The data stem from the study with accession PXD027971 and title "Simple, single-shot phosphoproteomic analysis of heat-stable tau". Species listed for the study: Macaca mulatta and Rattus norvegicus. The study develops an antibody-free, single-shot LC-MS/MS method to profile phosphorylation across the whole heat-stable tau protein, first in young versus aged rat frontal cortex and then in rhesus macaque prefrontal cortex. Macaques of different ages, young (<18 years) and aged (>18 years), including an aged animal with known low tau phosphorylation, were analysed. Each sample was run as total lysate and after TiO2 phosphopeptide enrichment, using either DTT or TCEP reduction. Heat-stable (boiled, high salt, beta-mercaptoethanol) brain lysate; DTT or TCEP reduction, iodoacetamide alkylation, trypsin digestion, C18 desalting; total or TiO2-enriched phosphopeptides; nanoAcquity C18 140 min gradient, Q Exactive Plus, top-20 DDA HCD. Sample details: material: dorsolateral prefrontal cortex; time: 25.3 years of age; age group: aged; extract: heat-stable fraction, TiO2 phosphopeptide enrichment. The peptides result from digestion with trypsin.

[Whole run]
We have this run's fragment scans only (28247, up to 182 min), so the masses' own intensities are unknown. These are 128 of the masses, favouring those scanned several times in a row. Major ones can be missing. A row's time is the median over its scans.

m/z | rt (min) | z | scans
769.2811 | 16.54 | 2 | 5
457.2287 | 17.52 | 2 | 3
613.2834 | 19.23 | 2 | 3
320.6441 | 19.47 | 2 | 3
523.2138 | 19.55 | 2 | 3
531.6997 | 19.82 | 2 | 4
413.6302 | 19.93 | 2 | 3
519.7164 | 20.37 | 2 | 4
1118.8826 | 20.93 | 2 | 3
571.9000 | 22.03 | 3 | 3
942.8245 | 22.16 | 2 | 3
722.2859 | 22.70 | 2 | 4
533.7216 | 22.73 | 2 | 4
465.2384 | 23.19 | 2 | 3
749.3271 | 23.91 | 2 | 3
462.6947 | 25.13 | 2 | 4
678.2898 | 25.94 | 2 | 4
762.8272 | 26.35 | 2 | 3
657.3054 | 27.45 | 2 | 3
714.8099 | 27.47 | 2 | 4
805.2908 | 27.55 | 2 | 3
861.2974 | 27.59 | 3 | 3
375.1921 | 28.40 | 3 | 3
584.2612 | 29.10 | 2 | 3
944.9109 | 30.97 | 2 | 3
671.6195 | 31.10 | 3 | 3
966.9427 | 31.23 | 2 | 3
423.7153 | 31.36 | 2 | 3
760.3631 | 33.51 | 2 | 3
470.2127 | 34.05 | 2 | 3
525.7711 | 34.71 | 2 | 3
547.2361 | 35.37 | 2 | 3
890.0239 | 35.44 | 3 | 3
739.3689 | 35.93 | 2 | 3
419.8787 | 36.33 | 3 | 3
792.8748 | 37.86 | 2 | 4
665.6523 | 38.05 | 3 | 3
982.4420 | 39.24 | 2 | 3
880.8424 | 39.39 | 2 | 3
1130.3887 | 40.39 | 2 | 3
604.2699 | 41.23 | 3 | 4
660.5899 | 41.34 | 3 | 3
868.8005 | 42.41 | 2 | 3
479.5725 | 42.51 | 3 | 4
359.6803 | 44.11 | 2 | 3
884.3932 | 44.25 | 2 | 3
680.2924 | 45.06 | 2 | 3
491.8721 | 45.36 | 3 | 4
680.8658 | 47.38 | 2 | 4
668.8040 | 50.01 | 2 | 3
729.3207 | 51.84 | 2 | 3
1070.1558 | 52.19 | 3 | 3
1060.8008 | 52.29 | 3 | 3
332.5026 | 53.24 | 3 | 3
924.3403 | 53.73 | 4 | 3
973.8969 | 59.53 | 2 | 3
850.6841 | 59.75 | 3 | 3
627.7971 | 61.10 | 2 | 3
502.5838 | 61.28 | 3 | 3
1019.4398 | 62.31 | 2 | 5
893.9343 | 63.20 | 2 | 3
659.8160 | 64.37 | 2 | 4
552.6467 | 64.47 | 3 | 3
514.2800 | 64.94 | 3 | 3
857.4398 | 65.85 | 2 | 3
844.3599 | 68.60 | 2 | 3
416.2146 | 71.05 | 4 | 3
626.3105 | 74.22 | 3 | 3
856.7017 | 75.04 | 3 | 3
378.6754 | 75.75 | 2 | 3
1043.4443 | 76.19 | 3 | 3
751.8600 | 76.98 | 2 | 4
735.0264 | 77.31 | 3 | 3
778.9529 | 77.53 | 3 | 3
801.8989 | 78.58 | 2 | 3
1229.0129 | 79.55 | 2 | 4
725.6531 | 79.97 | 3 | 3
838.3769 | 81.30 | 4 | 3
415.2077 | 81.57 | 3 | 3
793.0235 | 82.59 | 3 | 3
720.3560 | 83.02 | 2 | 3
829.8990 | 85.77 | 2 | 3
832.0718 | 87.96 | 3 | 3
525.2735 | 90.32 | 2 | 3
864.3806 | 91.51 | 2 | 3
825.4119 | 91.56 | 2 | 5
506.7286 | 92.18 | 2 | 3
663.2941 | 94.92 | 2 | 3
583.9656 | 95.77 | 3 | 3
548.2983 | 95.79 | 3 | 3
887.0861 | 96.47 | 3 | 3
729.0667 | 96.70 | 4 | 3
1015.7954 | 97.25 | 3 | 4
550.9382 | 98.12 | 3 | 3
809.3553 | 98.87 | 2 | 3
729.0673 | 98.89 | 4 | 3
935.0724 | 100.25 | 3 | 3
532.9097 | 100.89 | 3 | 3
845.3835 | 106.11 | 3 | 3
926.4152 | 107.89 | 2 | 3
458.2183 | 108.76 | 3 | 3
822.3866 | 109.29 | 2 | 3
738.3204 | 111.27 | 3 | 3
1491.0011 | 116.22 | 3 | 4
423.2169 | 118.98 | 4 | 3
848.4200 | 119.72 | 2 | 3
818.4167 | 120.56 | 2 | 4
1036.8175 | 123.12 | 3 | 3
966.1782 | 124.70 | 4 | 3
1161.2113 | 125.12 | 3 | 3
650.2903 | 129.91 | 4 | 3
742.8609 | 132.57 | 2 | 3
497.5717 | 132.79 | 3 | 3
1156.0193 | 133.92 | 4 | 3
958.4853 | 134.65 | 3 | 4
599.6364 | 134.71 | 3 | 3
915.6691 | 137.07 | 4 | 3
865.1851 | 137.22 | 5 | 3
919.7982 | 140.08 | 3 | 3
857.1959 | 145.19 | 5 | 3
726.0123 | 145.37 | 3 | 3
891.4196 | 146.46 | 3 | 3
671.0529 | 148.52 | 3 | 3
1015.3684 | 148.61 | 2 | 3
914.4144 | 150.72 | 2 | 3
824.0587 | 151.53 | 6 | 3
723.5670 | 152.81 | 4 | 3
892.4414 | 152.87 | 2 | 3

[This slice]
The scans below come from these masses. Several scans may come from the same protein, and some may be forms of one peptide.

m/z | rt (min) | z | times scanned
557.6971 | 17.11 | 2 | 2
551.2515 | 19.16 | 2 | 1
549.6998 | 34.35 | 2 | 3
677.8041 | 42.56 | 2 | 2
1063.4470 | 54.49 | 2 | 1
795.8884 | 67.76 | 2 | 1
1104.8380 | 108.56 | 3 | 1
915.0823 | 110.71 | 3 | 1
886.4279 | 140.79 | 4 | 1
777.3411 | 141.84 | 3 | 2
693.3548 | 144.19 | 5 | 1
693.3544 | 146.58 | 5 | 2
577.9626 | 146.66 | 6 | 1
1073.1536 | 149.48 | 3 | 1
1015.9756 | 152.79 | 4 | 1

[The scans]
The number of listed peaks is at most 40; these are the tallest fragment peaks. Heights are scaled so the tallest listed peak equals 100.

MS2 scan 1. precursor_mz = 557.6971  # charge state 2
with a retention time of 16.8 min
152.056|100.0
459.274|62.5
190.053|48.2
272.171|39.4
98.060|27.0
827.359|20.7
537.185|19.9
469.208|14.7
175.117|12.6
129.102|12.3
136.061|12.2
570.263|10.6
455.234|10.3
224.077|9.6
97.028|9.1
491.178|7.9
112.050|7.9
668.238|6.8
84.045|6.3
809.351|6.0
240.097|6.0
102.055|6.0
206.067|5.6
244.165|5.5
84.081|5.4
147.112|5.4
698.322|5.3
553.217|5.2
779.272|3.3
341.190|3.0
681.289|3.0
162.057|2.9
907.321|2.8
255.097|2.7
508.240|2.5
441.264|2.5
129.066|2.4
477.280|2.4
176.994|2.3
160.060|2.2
Proposed peptide: [Acetyl]-M[Oxidation]EQDNS[Phospho]PR
Confidence: confident
Other possibilities: nothing close
Protein: Protein phosphatase 1 regulatory subunit 1A (EGK_03740, A0A8J8XGA7)
Peaks accounted for: 84.045 [immonium E-H2O]; 102.055 [immonium E]; 162.057 [a1]; 175.117 [y1]; 190.053 [b1]; 255.097 [b2-CH4SO]; 272.171 [y2]; 341.190 [y3-H3PO4]; 455.234 [y4-H3PO4]; 570.263 [y5-H3PO4]; 668.238 [y5]; 698.322 [y6-H3PO4]; 779.272 [y6-NH3]; 827.359 [y7-H3PO4]; 907.321 [y7-H2O]

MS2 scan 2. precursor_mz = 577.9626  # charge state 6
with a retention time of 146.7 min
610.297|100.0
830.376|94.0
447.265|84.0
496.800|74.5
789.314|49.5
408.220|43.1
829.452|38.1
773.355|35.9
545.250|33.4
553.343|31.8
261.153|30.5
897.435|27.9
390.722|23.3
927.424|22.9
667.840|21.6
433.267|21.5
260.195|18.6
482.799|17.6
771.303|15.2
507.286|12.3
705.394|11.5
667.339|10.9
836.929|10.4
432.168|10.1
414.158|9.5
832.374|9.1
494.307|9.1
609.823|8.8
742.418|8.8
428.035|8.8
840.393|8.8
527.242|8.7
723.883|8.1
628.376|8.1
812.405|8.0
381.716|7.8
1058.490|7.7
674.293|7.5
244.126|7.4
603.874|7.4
Proposed peptide: RRPTPATLVLTSDQSS[Phospho]PEIDEDRIPNPHLK
Confidence: possible
Other possibilities: RRPTPATLVLTSDQS[Phospho]SPEIDEDRIPNPHLK (unlikely); RRPTPATLVLTS[Phospho]DQSSPEIDEDRIPNPHLK (unlikely)
Too few site-determining ions to place the modification firmly.
Protein: Protein phosphatase 1 regulatory subunit 1A (EGK_03740, A0A8J8XGA7)
Fragments explained for the leading candidate: 260.195 [y2]; 381.716 [b7-H2O²⁺]; 390.722 [b7²⁺]; 432.168 [internal TSDQ]; 447.265 [b8²⁺]; 494.307 [y4]; 496.800 [b9²⁺]; 553.343 [b10²⁺]; 603.874 [b11²⁺]; 609.823 [y10²⁺]; 667.339 [y11²⁺]; 705.394 [y6]; 723.883 [y12²⁺]; 830.376 [b22³⁺]; 836.929 [y14²⁺]

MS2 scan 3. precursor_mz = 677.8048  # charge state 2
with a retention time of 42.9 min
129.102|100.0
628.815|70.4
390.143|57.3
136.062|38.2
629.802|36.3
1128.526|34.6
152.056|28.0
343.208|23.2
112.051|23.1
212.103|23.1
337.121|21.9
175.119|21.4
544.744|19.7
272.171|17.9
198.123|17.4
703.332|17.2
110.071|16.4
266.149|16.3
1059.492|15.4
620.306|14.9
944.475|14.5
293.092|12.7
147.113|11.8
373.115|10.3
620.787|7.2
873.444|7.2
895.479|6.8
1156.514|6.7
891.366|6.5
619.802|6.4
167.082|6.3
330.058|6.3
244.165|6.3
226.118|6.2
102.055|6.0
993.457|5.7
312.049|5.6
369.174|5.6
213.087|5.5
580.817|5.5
Proposed peptide: KS[Phospho]DAGISSADAPR
Confidence: confident
Other possibilities: nothing close
Protein: Leucine-rich repeat neuronal 6A (LINGO1, A0A5K1UZ25)
Peaks accounted for: 175.119 [y1]; 198.123 [b2-H3PO4]; 272.171 [y2]; 343.208 [y3]; 628.815 [precursor-H3PO4²⁺]; 703.332 [y7]; 873.444 [y9]; 944.475 [y10]; 1059.492 [y11]; 1128.526 [y12-H3PO4]

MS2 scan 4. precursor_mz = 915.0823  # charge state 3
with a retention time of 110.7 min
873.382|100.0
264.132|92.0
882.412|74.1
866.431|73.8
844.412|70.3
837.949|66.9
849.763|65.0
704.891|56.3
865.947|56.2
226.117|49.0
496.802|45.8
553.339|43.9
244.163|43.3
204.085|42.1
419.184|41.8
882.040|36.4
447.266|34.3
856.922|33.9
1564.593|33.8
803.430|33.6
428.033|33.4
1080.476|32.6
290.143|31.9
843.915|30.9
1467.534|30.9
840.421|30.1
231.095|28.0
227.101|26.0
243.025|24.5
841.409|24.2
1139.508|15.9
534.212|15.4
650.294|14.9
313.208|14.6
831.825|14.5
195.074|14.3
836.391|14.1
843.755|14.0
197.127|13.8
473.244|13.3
Proposed peptide: RRPTPATLVLTSDQS[Phospho]S[Phospho]PEIDEDR
Confidence: probable
Other possibilities: nothing close
Protein: Protein phosphatase 1 regulatory subunit 1A (EGK_03740, A0A8J8XGA7)
Peaks accounted for: 290.143 [y2]; 313.208 [b2]; 419.184 [y3]; 447.266 [b8²⁺]; 496.802 [b9²⁺]; 534.212 [y4]; 553.339 [b10²⁺]; 704.891 [b13²⁺]; 803.430 [b15-H3PO4²⁺]; 843.915 [b15-NH3²⁺]; 873.382 [y7]; 882.412 [precursor-H3PO4³⁺]

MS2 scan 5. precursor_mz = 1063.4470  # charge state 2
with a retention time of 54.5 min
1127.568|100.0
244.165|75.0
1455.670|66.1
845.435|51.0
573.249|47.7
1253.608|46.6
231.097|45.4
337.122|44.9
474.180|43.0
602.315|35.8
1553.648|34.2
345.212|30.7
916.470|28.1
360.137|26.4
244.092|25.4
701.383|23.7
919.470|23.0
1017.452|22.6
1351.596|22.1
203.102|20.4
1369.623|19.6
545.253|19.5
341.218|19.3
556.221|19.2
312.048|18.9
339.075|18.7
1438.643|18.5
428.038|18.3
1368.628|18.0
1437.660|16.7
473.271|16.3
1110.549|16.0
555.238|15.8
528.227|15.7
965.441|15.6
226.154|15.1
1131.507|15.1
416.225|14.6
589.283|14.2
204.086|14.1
Proposed peptide: TEENVSDGS[Phospho]PNAGSVEQTPK
Confidence: confident
Other possibilities: nothing close
Protein: Cyclin-dependent kinase inhibitor 1B (CDKN1B, A0A1D5RC88)
Peaks accounted for: 203.102 [a2]; 226.154 [y2-H2O]; 231.097 [b2]; 244.092 [internal EN]; 244.165 [y2]; 345.212 [y3]; 360.137 [b3]; 473.271 [y4]; 474.180 [b4]; 545.253 [a5]; 555.238 [b5-H2O]; 556.221 [b5-NH3]; 573.249 [b5]; 602.315 [y5]; 701.383 [y6]; 845.435 [y8]; 916.470 [y9]; 1110.549 [y11-NH3]; 1127.568 [y11]; 1253.608 [y13-H3PO4]; 1351.596 [y13]; 1368.628 [y14-H3PO4]; 1369.623 [y14-H3PO4+i]; 1455.670 [y15-H3PO4]; 1553.648 [y15]

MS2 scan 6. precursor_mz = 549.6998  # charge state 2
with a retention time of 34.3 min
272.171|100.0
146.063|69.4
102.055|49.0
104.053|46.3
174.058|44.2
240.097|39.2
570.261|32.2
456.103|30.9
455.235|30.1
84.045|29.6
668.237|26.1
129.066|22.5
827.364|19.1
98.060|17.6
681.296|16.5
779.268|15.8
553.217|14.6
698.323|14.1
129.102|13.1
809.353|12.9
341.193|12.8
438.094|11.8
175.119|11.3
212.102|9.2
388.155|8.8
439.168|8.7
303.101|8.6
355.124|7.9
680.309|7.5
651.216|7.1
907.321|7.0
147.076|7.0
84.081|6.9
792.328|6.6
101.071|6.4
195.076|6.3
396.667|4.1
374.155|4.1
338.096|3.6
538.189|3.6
Compared with scan 1, the neutral mass is about 15.99 Da lighter. Recurring here: scan 1's y1, y2 and y5. Moved by the same mass: that scan's b1 to 174.058.
Proposed peptide: [Acetyl]-MEQDNS[Phospho]PR
Confidence: confident
Other possibilities: nothing close
Protein: Protein phosphatase 1 regulatory subunit 1A (EGK_03740, A0A8J8XGA7)
Peaks accounted for: 84.045 [immonium E-H2O]; 101.071 [immonium Q]; 102.055 [immonium E]; 104.053 [immonium M]; 146.063 [a1]; 174.058 [b1]; 175.119 [y1]; 272.171 [y2]; 303.101 [b2]; 341.193 [y3-H3PO4]; 439.168 [y3]; 455.235 [y4-H3PO4]; 553.217 [y4]; 570.261 [y5-H3PO4]; 651.216 [y5-NH3]; 668.237 [y5]; 698.323 [y6-H3PO4]; 779.268 [y6-NH3]; 827.364 [y7-H3PO4]; 907.321 [y7-H2O]

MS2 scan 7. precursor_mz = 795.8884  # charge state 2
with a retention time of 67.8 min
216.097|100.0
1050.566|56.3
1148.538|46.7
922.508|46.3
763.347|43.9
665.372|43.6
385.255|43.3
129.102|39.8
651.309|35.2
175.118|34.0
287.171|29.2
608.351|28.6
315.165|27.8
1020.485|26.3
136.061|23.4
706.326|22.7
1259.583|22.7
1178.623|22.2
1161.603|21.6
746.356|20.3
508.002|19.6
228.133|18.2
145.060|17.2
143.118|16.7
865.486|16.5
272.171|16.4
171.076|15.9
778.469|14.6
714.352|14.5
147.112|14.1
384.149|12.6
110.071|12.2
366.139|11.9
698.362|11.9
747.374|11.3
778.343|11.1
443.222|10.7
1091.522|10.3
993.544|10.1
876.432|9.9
Proposed peptide: SGAVQGAGSLGPGS[Phospho]PIR
Confidence: confident
Other possibilities: nothing close
Protein: SLAIN motif family member 2 (SLAIN2, A0A5F7ZI08)
Peaks accounted for: 145.060 [b2]; 175.118 [y1]; 216.097 [b3]; 228.133 [internal VQ]; 287.171 [a4]; 315.165 [b4]; 385.255 [y3]; 443.222 [b5]; 608.351 [y6-H3PO4]; 665.372 [y7-H3PO4]; 706.326 [y6]; 763.347 [y7]; 865.486 [y9-H3PO4]; 876.432 [y8]; 922.508 [y10-H3PO4]; 993.544 [y11-H3PO4]; 1020.485 [y10]; 1050.566 [y12-H3PO4]; 1091.522 [y11]; 1148.538 [y12]; 1178.623 [y13-H3PO4]; 1259.583 [y13-NH3]

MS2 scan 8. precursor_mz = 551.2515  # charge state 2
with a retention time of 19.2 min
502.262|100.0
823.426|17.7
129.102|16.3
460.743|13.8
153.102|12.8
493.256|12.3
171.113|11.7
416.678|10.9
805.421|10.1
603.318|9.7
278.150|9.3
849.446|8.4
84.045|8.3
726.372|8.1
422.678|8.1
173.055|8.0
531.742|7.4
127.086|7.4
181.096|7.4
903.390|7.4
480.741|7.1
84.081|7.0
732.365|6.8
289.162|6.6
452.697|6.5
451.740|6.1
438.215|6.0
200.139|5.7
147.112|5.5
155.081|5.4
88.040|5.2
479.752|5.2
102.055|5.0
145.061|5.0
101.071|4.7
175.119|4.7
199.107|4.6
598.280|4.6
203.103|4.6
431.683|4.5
Proposed peptide: no reliable match

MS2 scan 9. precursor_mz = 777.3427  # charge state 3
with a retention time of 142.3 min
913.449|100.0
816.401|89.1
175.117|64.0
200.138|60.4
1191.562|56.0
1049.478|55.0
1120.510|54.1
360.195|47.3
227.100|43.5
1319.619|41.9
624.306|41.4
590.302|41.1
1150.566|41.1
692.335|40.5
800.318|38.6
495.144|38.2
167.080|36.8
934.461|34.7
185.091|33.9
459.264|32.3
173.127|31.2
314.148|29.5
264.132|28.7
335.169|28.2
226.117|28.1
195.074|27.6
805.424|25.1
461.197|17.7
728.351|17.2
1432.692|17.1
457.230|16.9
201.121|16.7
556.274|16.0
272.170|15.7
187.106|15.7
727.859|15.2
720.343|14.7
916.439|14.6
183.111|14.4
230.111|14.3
Proposed peptide: NLS[Phospho]NEEMIQAADELEEMKR
Confidence: confident
Other possibilities: nothing close
Protein: Transcription elongation factor A protein-like 1 (TCEAL1, A2D671)
Peaks accounted for: 175.117 [y1]; 200.138 [a2]; 692.335 [y5]; 800.318 [b7-H3PO4]; 805.424 [y6]; 916.439 [y7-H2O]; 934.461 [y7]; 1049.478 [y8]; 1120.510 [y9]; 1191.562 [y10]; 1319.619 [y11]; 1432.692 [y12]

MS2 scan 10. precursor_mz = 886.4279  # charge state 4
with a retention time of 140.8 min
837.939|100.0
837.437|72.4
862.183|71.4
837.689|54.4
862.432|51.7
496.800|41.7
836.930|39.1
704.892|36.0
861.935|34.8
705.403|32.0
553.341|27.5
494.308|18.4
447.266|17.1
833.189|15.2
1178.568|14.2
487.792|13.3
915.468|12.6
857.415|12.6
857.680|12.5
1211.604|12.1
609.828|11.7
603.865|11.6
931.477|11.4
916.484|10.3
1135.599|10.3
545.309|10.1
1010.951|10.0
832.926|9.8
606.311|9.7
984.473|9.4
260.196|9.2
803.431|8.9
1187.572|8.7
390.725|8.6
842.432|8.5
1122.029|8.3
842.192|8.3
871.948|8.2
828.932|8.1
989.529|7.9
Against scan 4, the neutral mass is about 799.46 Da heavier. Shared peaks include that scan's b8²⁺, b9²⁺, b10²⁺ and b13²⁺.
Proposed peptide: RRPTPATLVLTSDQS[Phospho]S[Phospho]PEIDEDRIPNPHLK
Confidence: likely
Other possibilities: RRPTPATLVLTS[Phospho]DQSS[Phospho]PEIDEDRIPNPHLK (unlikely)
Too few site-determining ions to place the modification firmly.
Protein: Protein phosphatase 1 regulatory subunit 1A (EGK_03740, A0A8J8XGA7)
Fragments explained for the leading candidate: 260.196 [y2]; 390.725 [b7²⁺]; 447.266 [b8²⁺]; 487.792 [y8²⁺]; 494.308 [y4]; 496.800 [b9²⁺]; 545.309 [y9²⁺]; 553.341 [b10²⁺]; 603.865 [b11²⁺]; 609.828 [y10²⁺]; 704.892 [b13²⁺]; 705.403 [y6]; 803.431 [b15-H3PO4²⁺]; 836.930 [y14²⁺]; 837.437 [y14²⁺+i]; 837.939 [y14²⁺+2i]; 861.935 [precursor-H3PO4⁴⁺]; 862.183 [precursor-H3PO4⁴⁺+i]; 862.432 [precursor-H3PO4⁴⁺+2i]

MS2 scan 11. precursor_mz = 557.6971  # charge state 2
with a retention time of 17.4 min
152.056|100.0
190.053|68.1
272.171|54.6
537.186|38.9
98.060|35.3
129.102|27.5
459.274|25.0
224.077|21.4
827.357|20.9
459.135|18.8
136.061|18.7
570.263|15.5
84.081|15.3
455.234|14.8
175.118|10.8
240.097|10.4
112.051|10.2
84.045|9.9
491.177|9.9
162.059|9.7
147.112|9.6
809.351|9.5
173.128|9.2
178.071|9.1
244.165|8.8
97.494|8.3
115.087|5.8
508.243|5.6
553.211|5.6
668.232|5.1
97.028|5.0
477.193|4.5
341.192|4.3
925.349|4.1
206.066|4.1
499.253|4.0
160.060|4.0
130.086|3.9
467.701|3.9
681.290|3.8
Same precursor as scan 1. Shared peaks include that scan's b1, y1, y2 and y5.
Proposed peptide: [Acetyl]-M[Oxidation]EQDNS[Phospho]PR
Confidence: confident
Other possibilities: nothing close
Protein: Protein phosphatase 1 regulatory subunit 1A (EGK_03740, A0A8J8XGA7)
Peaks accounted for: 84.045 [immonium E-H2O]; 162.059 [a1]; 175.118 [y1]; 190.053 [b1]; 272.171 [y2]; 341.192 [y3-H3PO4]; 455.234 [y4-H3PO4]; 553.211 [y4]; 570.263 [y5-H3PO4]; 668.232 [y5]; 827.357 [y7-H3PO4]

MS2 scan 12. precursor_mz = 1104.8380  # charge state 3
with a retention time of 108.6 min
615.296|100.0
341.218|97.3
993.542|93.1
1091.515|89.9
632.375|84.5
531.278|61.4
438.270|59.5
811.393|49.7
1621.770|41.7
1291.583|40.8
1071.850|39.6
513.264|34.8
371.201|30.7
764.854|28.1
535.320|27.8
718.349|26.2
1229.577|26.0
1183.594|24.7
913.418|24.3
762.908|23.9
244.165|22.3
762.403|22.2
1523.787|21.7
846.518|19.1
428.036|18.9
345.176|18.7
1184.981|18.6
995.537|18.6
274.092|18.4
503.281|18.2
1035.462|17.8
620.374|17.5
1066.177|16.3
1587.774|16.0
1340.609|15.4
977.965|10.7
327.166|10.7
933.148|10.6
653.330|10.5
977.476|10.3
Proposed peptide: RVDEFPVRDDPSDVT[Phospho]DEDEALAQPPPPPK via the M+1 peak
Confidence: likely
Other possibilities: RVDEFPVRDDPS[Phospho]DVTDEDEALAQPPPPPK via the M+1 peak (unlikely)
Too few site-determining ions to place the modification firmly.
Protein: Rab-like protein 6 (C9orf86, I0FT90)
Fragments explained for the leading candidate: 244.165 [y2]; 341.218 [y3]; 371.201 [b3]; 438.270 [y4]; 535.320 [y5]; 615.296 [b10²⁺]; 632.375 [y6]; 764.854 [b13²⁺]; 913.418 [b16-H3PO4²⁺]; 1035.462 [b18-H3PO4²⁺]; 1071.850 [precursor-H3PO4³⁺]; 1229.577 [b10]; 1291.583 [b23-H3PO4²⁺]

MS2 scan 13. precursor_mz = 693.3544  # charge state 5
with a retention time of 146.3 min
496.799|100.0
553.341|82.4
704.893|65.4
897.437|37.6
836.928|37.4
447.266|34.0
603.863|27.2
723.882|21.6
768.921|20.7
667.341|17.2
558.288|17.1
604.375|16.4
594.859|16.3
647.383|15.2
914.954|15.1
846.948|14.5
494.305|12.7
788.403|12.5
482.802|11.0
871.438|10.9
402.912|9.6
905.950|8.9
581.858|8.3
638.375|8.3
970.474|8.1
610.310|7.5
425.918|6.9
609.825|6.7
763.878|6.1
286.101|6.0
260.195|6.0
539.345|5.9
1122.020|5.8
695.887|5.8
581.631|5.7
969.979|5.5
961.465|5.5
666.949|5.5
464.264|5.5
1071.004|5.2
Compared with scan 4, this peptide measures about 719.51 Da heavier. The peaks in common include that scan's b8²⁺, b9²⁺, b10²⁺ and b13²⁺.
Proposed peptide: RRPTPATLVLTSDQSS[Phospho]PEIDEDRIPNPHLK
Confidence: confident
Other possibilities: nothing close
Protein: Protein phosphatase 1 regulatory subunit 1A (EGK_03740, A0A8J8XGA7)
Peaks accounted for: 260.195 [y2]; 402.912 [b11³⁺]; 447.266 [b8²⁺]; 494.305 [y4]; 496.799 [b9²⁺]; 553.341 [b10²⁺]; 558.288 [y14³⁺]; 594.859 [b11-H2O²⁺]; 603.863 [b11²⁺]; 609.825 [y10²⁺]; 638.375 [b12-H2O²⁺]; 647.383 [b12²⁺]; 667.341 [y11²⁺]; 695.887 [b13-H2O²⁺]; 704.893 [b13²⁺]; 723.882 [y12²⁺]; 768.921 [b14²⁺]; 788.403 [y13²⁺]; 836.928 [y14²⁺]; 846.948 [b16-H3PO4²⁺]; 871.438 [y15-H3PO4²⁺]; 914.954 [y16-H3PO4²⁺]

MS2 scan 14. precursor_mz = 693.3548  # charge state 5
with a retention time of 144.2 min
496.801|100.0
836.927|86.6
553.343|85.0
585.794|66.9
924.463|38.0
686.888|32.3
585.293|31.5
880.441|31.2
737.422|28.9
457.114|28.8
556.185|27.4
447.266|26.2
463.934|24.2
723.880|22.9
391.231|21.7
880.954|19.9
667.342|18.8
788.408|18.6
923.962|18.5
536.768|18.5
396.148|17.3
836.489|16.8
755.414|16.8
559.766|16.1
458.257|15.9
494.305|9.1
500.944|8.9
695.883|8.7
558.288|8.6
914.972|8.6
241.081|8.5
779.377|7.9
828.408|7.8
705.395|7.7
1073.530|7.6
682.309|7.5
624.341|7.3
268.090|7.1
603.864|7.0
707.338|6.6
Same precursor as scan 13, but 2 min earlier. A modification may sit on another residue here, which would move the fragments between the two sites. Shared peaks include scan 13's b10²⁺, b11²⁺, y4, y11²⁺, y12²⁺, y13²⁺, y14²⁺ and y14³⁺.
Proposed peptide: RRPTPATLVLTS[Phospho]DQSSPEIDEDRIPNPHLK
Confidence: likely
Other possibilities: RRPTPATLVLT[Phospho]SDQSSPEIDEDRIPNPHLK (unlikely)
Too few site-determining ions to place the modification firmly.
Protein: Protein phosphatase 1 regulatory subunit 1A (EGK_03740, A0A8J8XGA7)
Fragments explained for the leading candidate: 447.266 [b8²⁺]; 494.305 [y4]; 496.801 [b9²⁺]; 553.343 [b10²⁺]; 558.288 [y14³⁺]; 603.864 [b11²⁺]; 667.342 [y11²⁺]; 695.883 [b13-H3PO4²⁺]; 705.395 [y6]; 723.880 [y12²⁺]; 788.408 [y13²⁺]; 828.408 [y14-NH3²⁺]; 836.927 [y14²⁺]; 880.441 [y15²⁺]; 923.962 [y16²⁺]; 924.463 [y16²⁺+i]

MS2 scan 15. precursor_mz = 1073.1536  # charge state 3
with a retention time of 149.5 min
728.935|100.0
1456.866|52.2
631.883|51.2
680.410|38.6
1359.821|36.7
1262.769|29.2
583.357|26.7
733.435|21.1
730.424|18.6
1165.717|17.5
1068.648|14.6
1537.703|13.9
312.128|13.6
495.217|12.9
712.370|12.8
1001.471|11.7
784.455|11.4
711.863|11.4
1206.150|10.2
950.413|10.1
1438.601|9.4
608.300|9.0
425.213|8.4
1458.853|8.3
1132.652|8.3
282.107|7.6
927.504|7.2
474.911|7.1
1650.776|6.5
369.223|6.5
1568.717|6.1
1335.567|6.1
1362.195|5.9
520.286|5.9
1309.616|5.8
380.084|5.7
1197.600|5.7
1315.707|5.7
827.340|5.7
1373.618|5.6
Proposed peptide: DDPS[Phospho]DVT[Phospho]DEDEALAQPPPPPKLPLPTFR
Confidence: probable
Other possibilities: nothing close
Protein: Rab-like protein 6 (C9orf86, I0FT90)
Peaks accounted for: 380.084 [internal DPS[Phospho]]; 520.286 [y4]; 583.357 [y10²⁺]; 631.883 [y11²⁺]; 680.410 [y12²⁺]; 728.935 [y13²⁺]; 730.424 [y6]; 784.455 [y14-NH3²⁺]; 1068.648 [y9]; 1165.717 [y10]; 1262.769 [y11]; 1359.821 [y12]; 1456.866 [y13]

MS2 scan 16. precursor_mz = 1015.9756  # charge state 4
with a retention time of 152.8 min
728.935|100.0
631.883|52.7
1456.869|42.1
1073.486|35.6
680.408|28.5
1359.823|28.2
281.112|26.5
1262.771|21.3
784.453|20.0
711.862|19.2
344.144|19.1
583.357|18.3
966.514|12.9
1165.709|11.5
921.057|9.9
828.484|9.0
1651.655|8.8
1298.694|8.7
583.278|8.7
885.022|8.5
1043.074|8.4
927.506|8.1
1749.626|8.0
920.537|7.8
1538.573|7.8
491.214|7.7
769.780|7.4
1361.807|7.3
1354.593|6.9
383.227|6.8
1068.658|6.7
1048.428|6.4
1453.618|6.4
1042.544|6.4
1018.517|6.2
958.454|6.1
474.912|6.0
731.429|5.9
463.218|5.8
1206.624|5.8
Proposed peptide: VDEFPVRDDPS[Phospho]DVT[Phospho]DEDEALAQPPPPPKLPLPTFR via the M+1 peak
Confidence: probable
Other possibilities: nothing close
Protein: Rab-like protein 6 (C9orf86, I0FT90)
Peaks accounted for: 344.144 [b3]; 463.218 [a4]; 491.214 [b4]; 583.357 [y10²⁺]; 631.883 [y11²⁺]; 680.408 [y12²⁺]; 728.935 [y13²⁺]; 784.453 [y14-NH3²⁺]; 828.484 [y15²⁺]; 885.022 [y16²⁺]; 920.537 [y17²⁺]; 958.454 [b8]; 1068.658 [y9]; 1073.486 [b9]; 1165.709 [y10]; 1262.771 [y11]; 1354.593 [b12-H3PO4]; 1359.823 [y12]; 1456.869 [y13]

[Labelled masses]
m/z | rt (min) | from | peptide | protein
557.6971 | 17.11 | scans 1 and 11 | [Acetyl]-M[Oxidation]EQDNS[Phospho]PR | Protein phosphatase 1 regulatory subunit 1A (A0A8J8XGA7)
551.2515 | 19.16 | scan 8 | not assigned | -
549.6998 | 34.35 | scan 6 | [Acetyl]-MEQDNS[Phospho]PR | Protein phosphatase 1 regulatory subunit 1A (A0A8J8XGA7)
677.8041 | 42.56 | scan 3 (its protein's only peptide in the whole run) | KS[Phospho]DAGISSADAPR | LINGO1 (rests on one peptide)
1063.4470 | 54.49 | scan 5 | TEENVSDGS[Phospho]PNAGSVEQTPK | CDKN1B
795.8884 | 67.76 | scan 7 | SGAVQGAGSLGPGS[Phospho]PIR | SLAIN2
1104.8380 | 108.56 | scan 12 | RVDEFPVRDDPSDVT[Phospho]DEDEALAQPPPPPK via the M+1 peak (site uncertain) | C9orf86
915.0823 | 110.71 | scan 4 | RRPTPATLVLTSDQS[Phospho]S[Phospho]PEIDEDR | Protein phosphatase 1 regulatory subunit 1A (A0A8J8XGA7)
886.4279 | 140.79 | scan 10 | RRPTPATLVLTSDQS[Phospho]S[Phospho]PEIDEDRIPNPHLK (site uncertain) | Protein phosphatase 1 regulatory subunit 1A (A0A8J8XGA7)
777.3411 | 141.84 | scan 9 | NLS[Phospho]NEEMIQAADELEEMKR | TCEAL1
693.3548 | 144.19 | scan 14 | RRPTPATLVLTS[Phospho]DQSSPEIDEDRIPNPHLK (site uncertain) | Protein phosphatase 1 regulatory subunit 1A (A0A8J8XGA7)
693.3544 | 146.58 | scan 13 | RRPTPATLVLTSDQSS[Phospho]PEIDEDRIPNPHLK | Protein phosphatase 1 regulatory subunit 1A (A0A8J8XGA7)
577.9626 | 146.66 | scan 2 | RRPTPATLVLTSDQSS[Phospho]PEIDEDRIPNPHLK (site uncertain) | Protein phosphatase 1 regulatory subunit 1A (A0A8J8XGA7)
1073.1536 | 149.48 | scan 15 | DDPS[Phospho]DVT[Phospho]DEDEALAQPPPPPKLPLPTFR | C9orf86
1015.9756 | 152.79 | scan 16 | VDEFPVRDDPS[Phospho]DVT[Phospho]DEDEALAQPPPPPKLPLPTFR via the M+1 peak | C9orf86

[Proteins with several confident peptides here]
- Scans 1, 2, 4, 6, 10, 11, 13 and 14: 3 peptides of Protein phosphatase 1 regulatory subunit 1A (EGK_03740, A0A8J8XGA7). These scans cover residues 1-8 and 32-61 of its 171 residues.
- Scans 12, 15 and 16: 3 peptides of Rab-like protein 6 (C9orf86, I0FT90). These scans cover residues 585-620 of its 728 residues.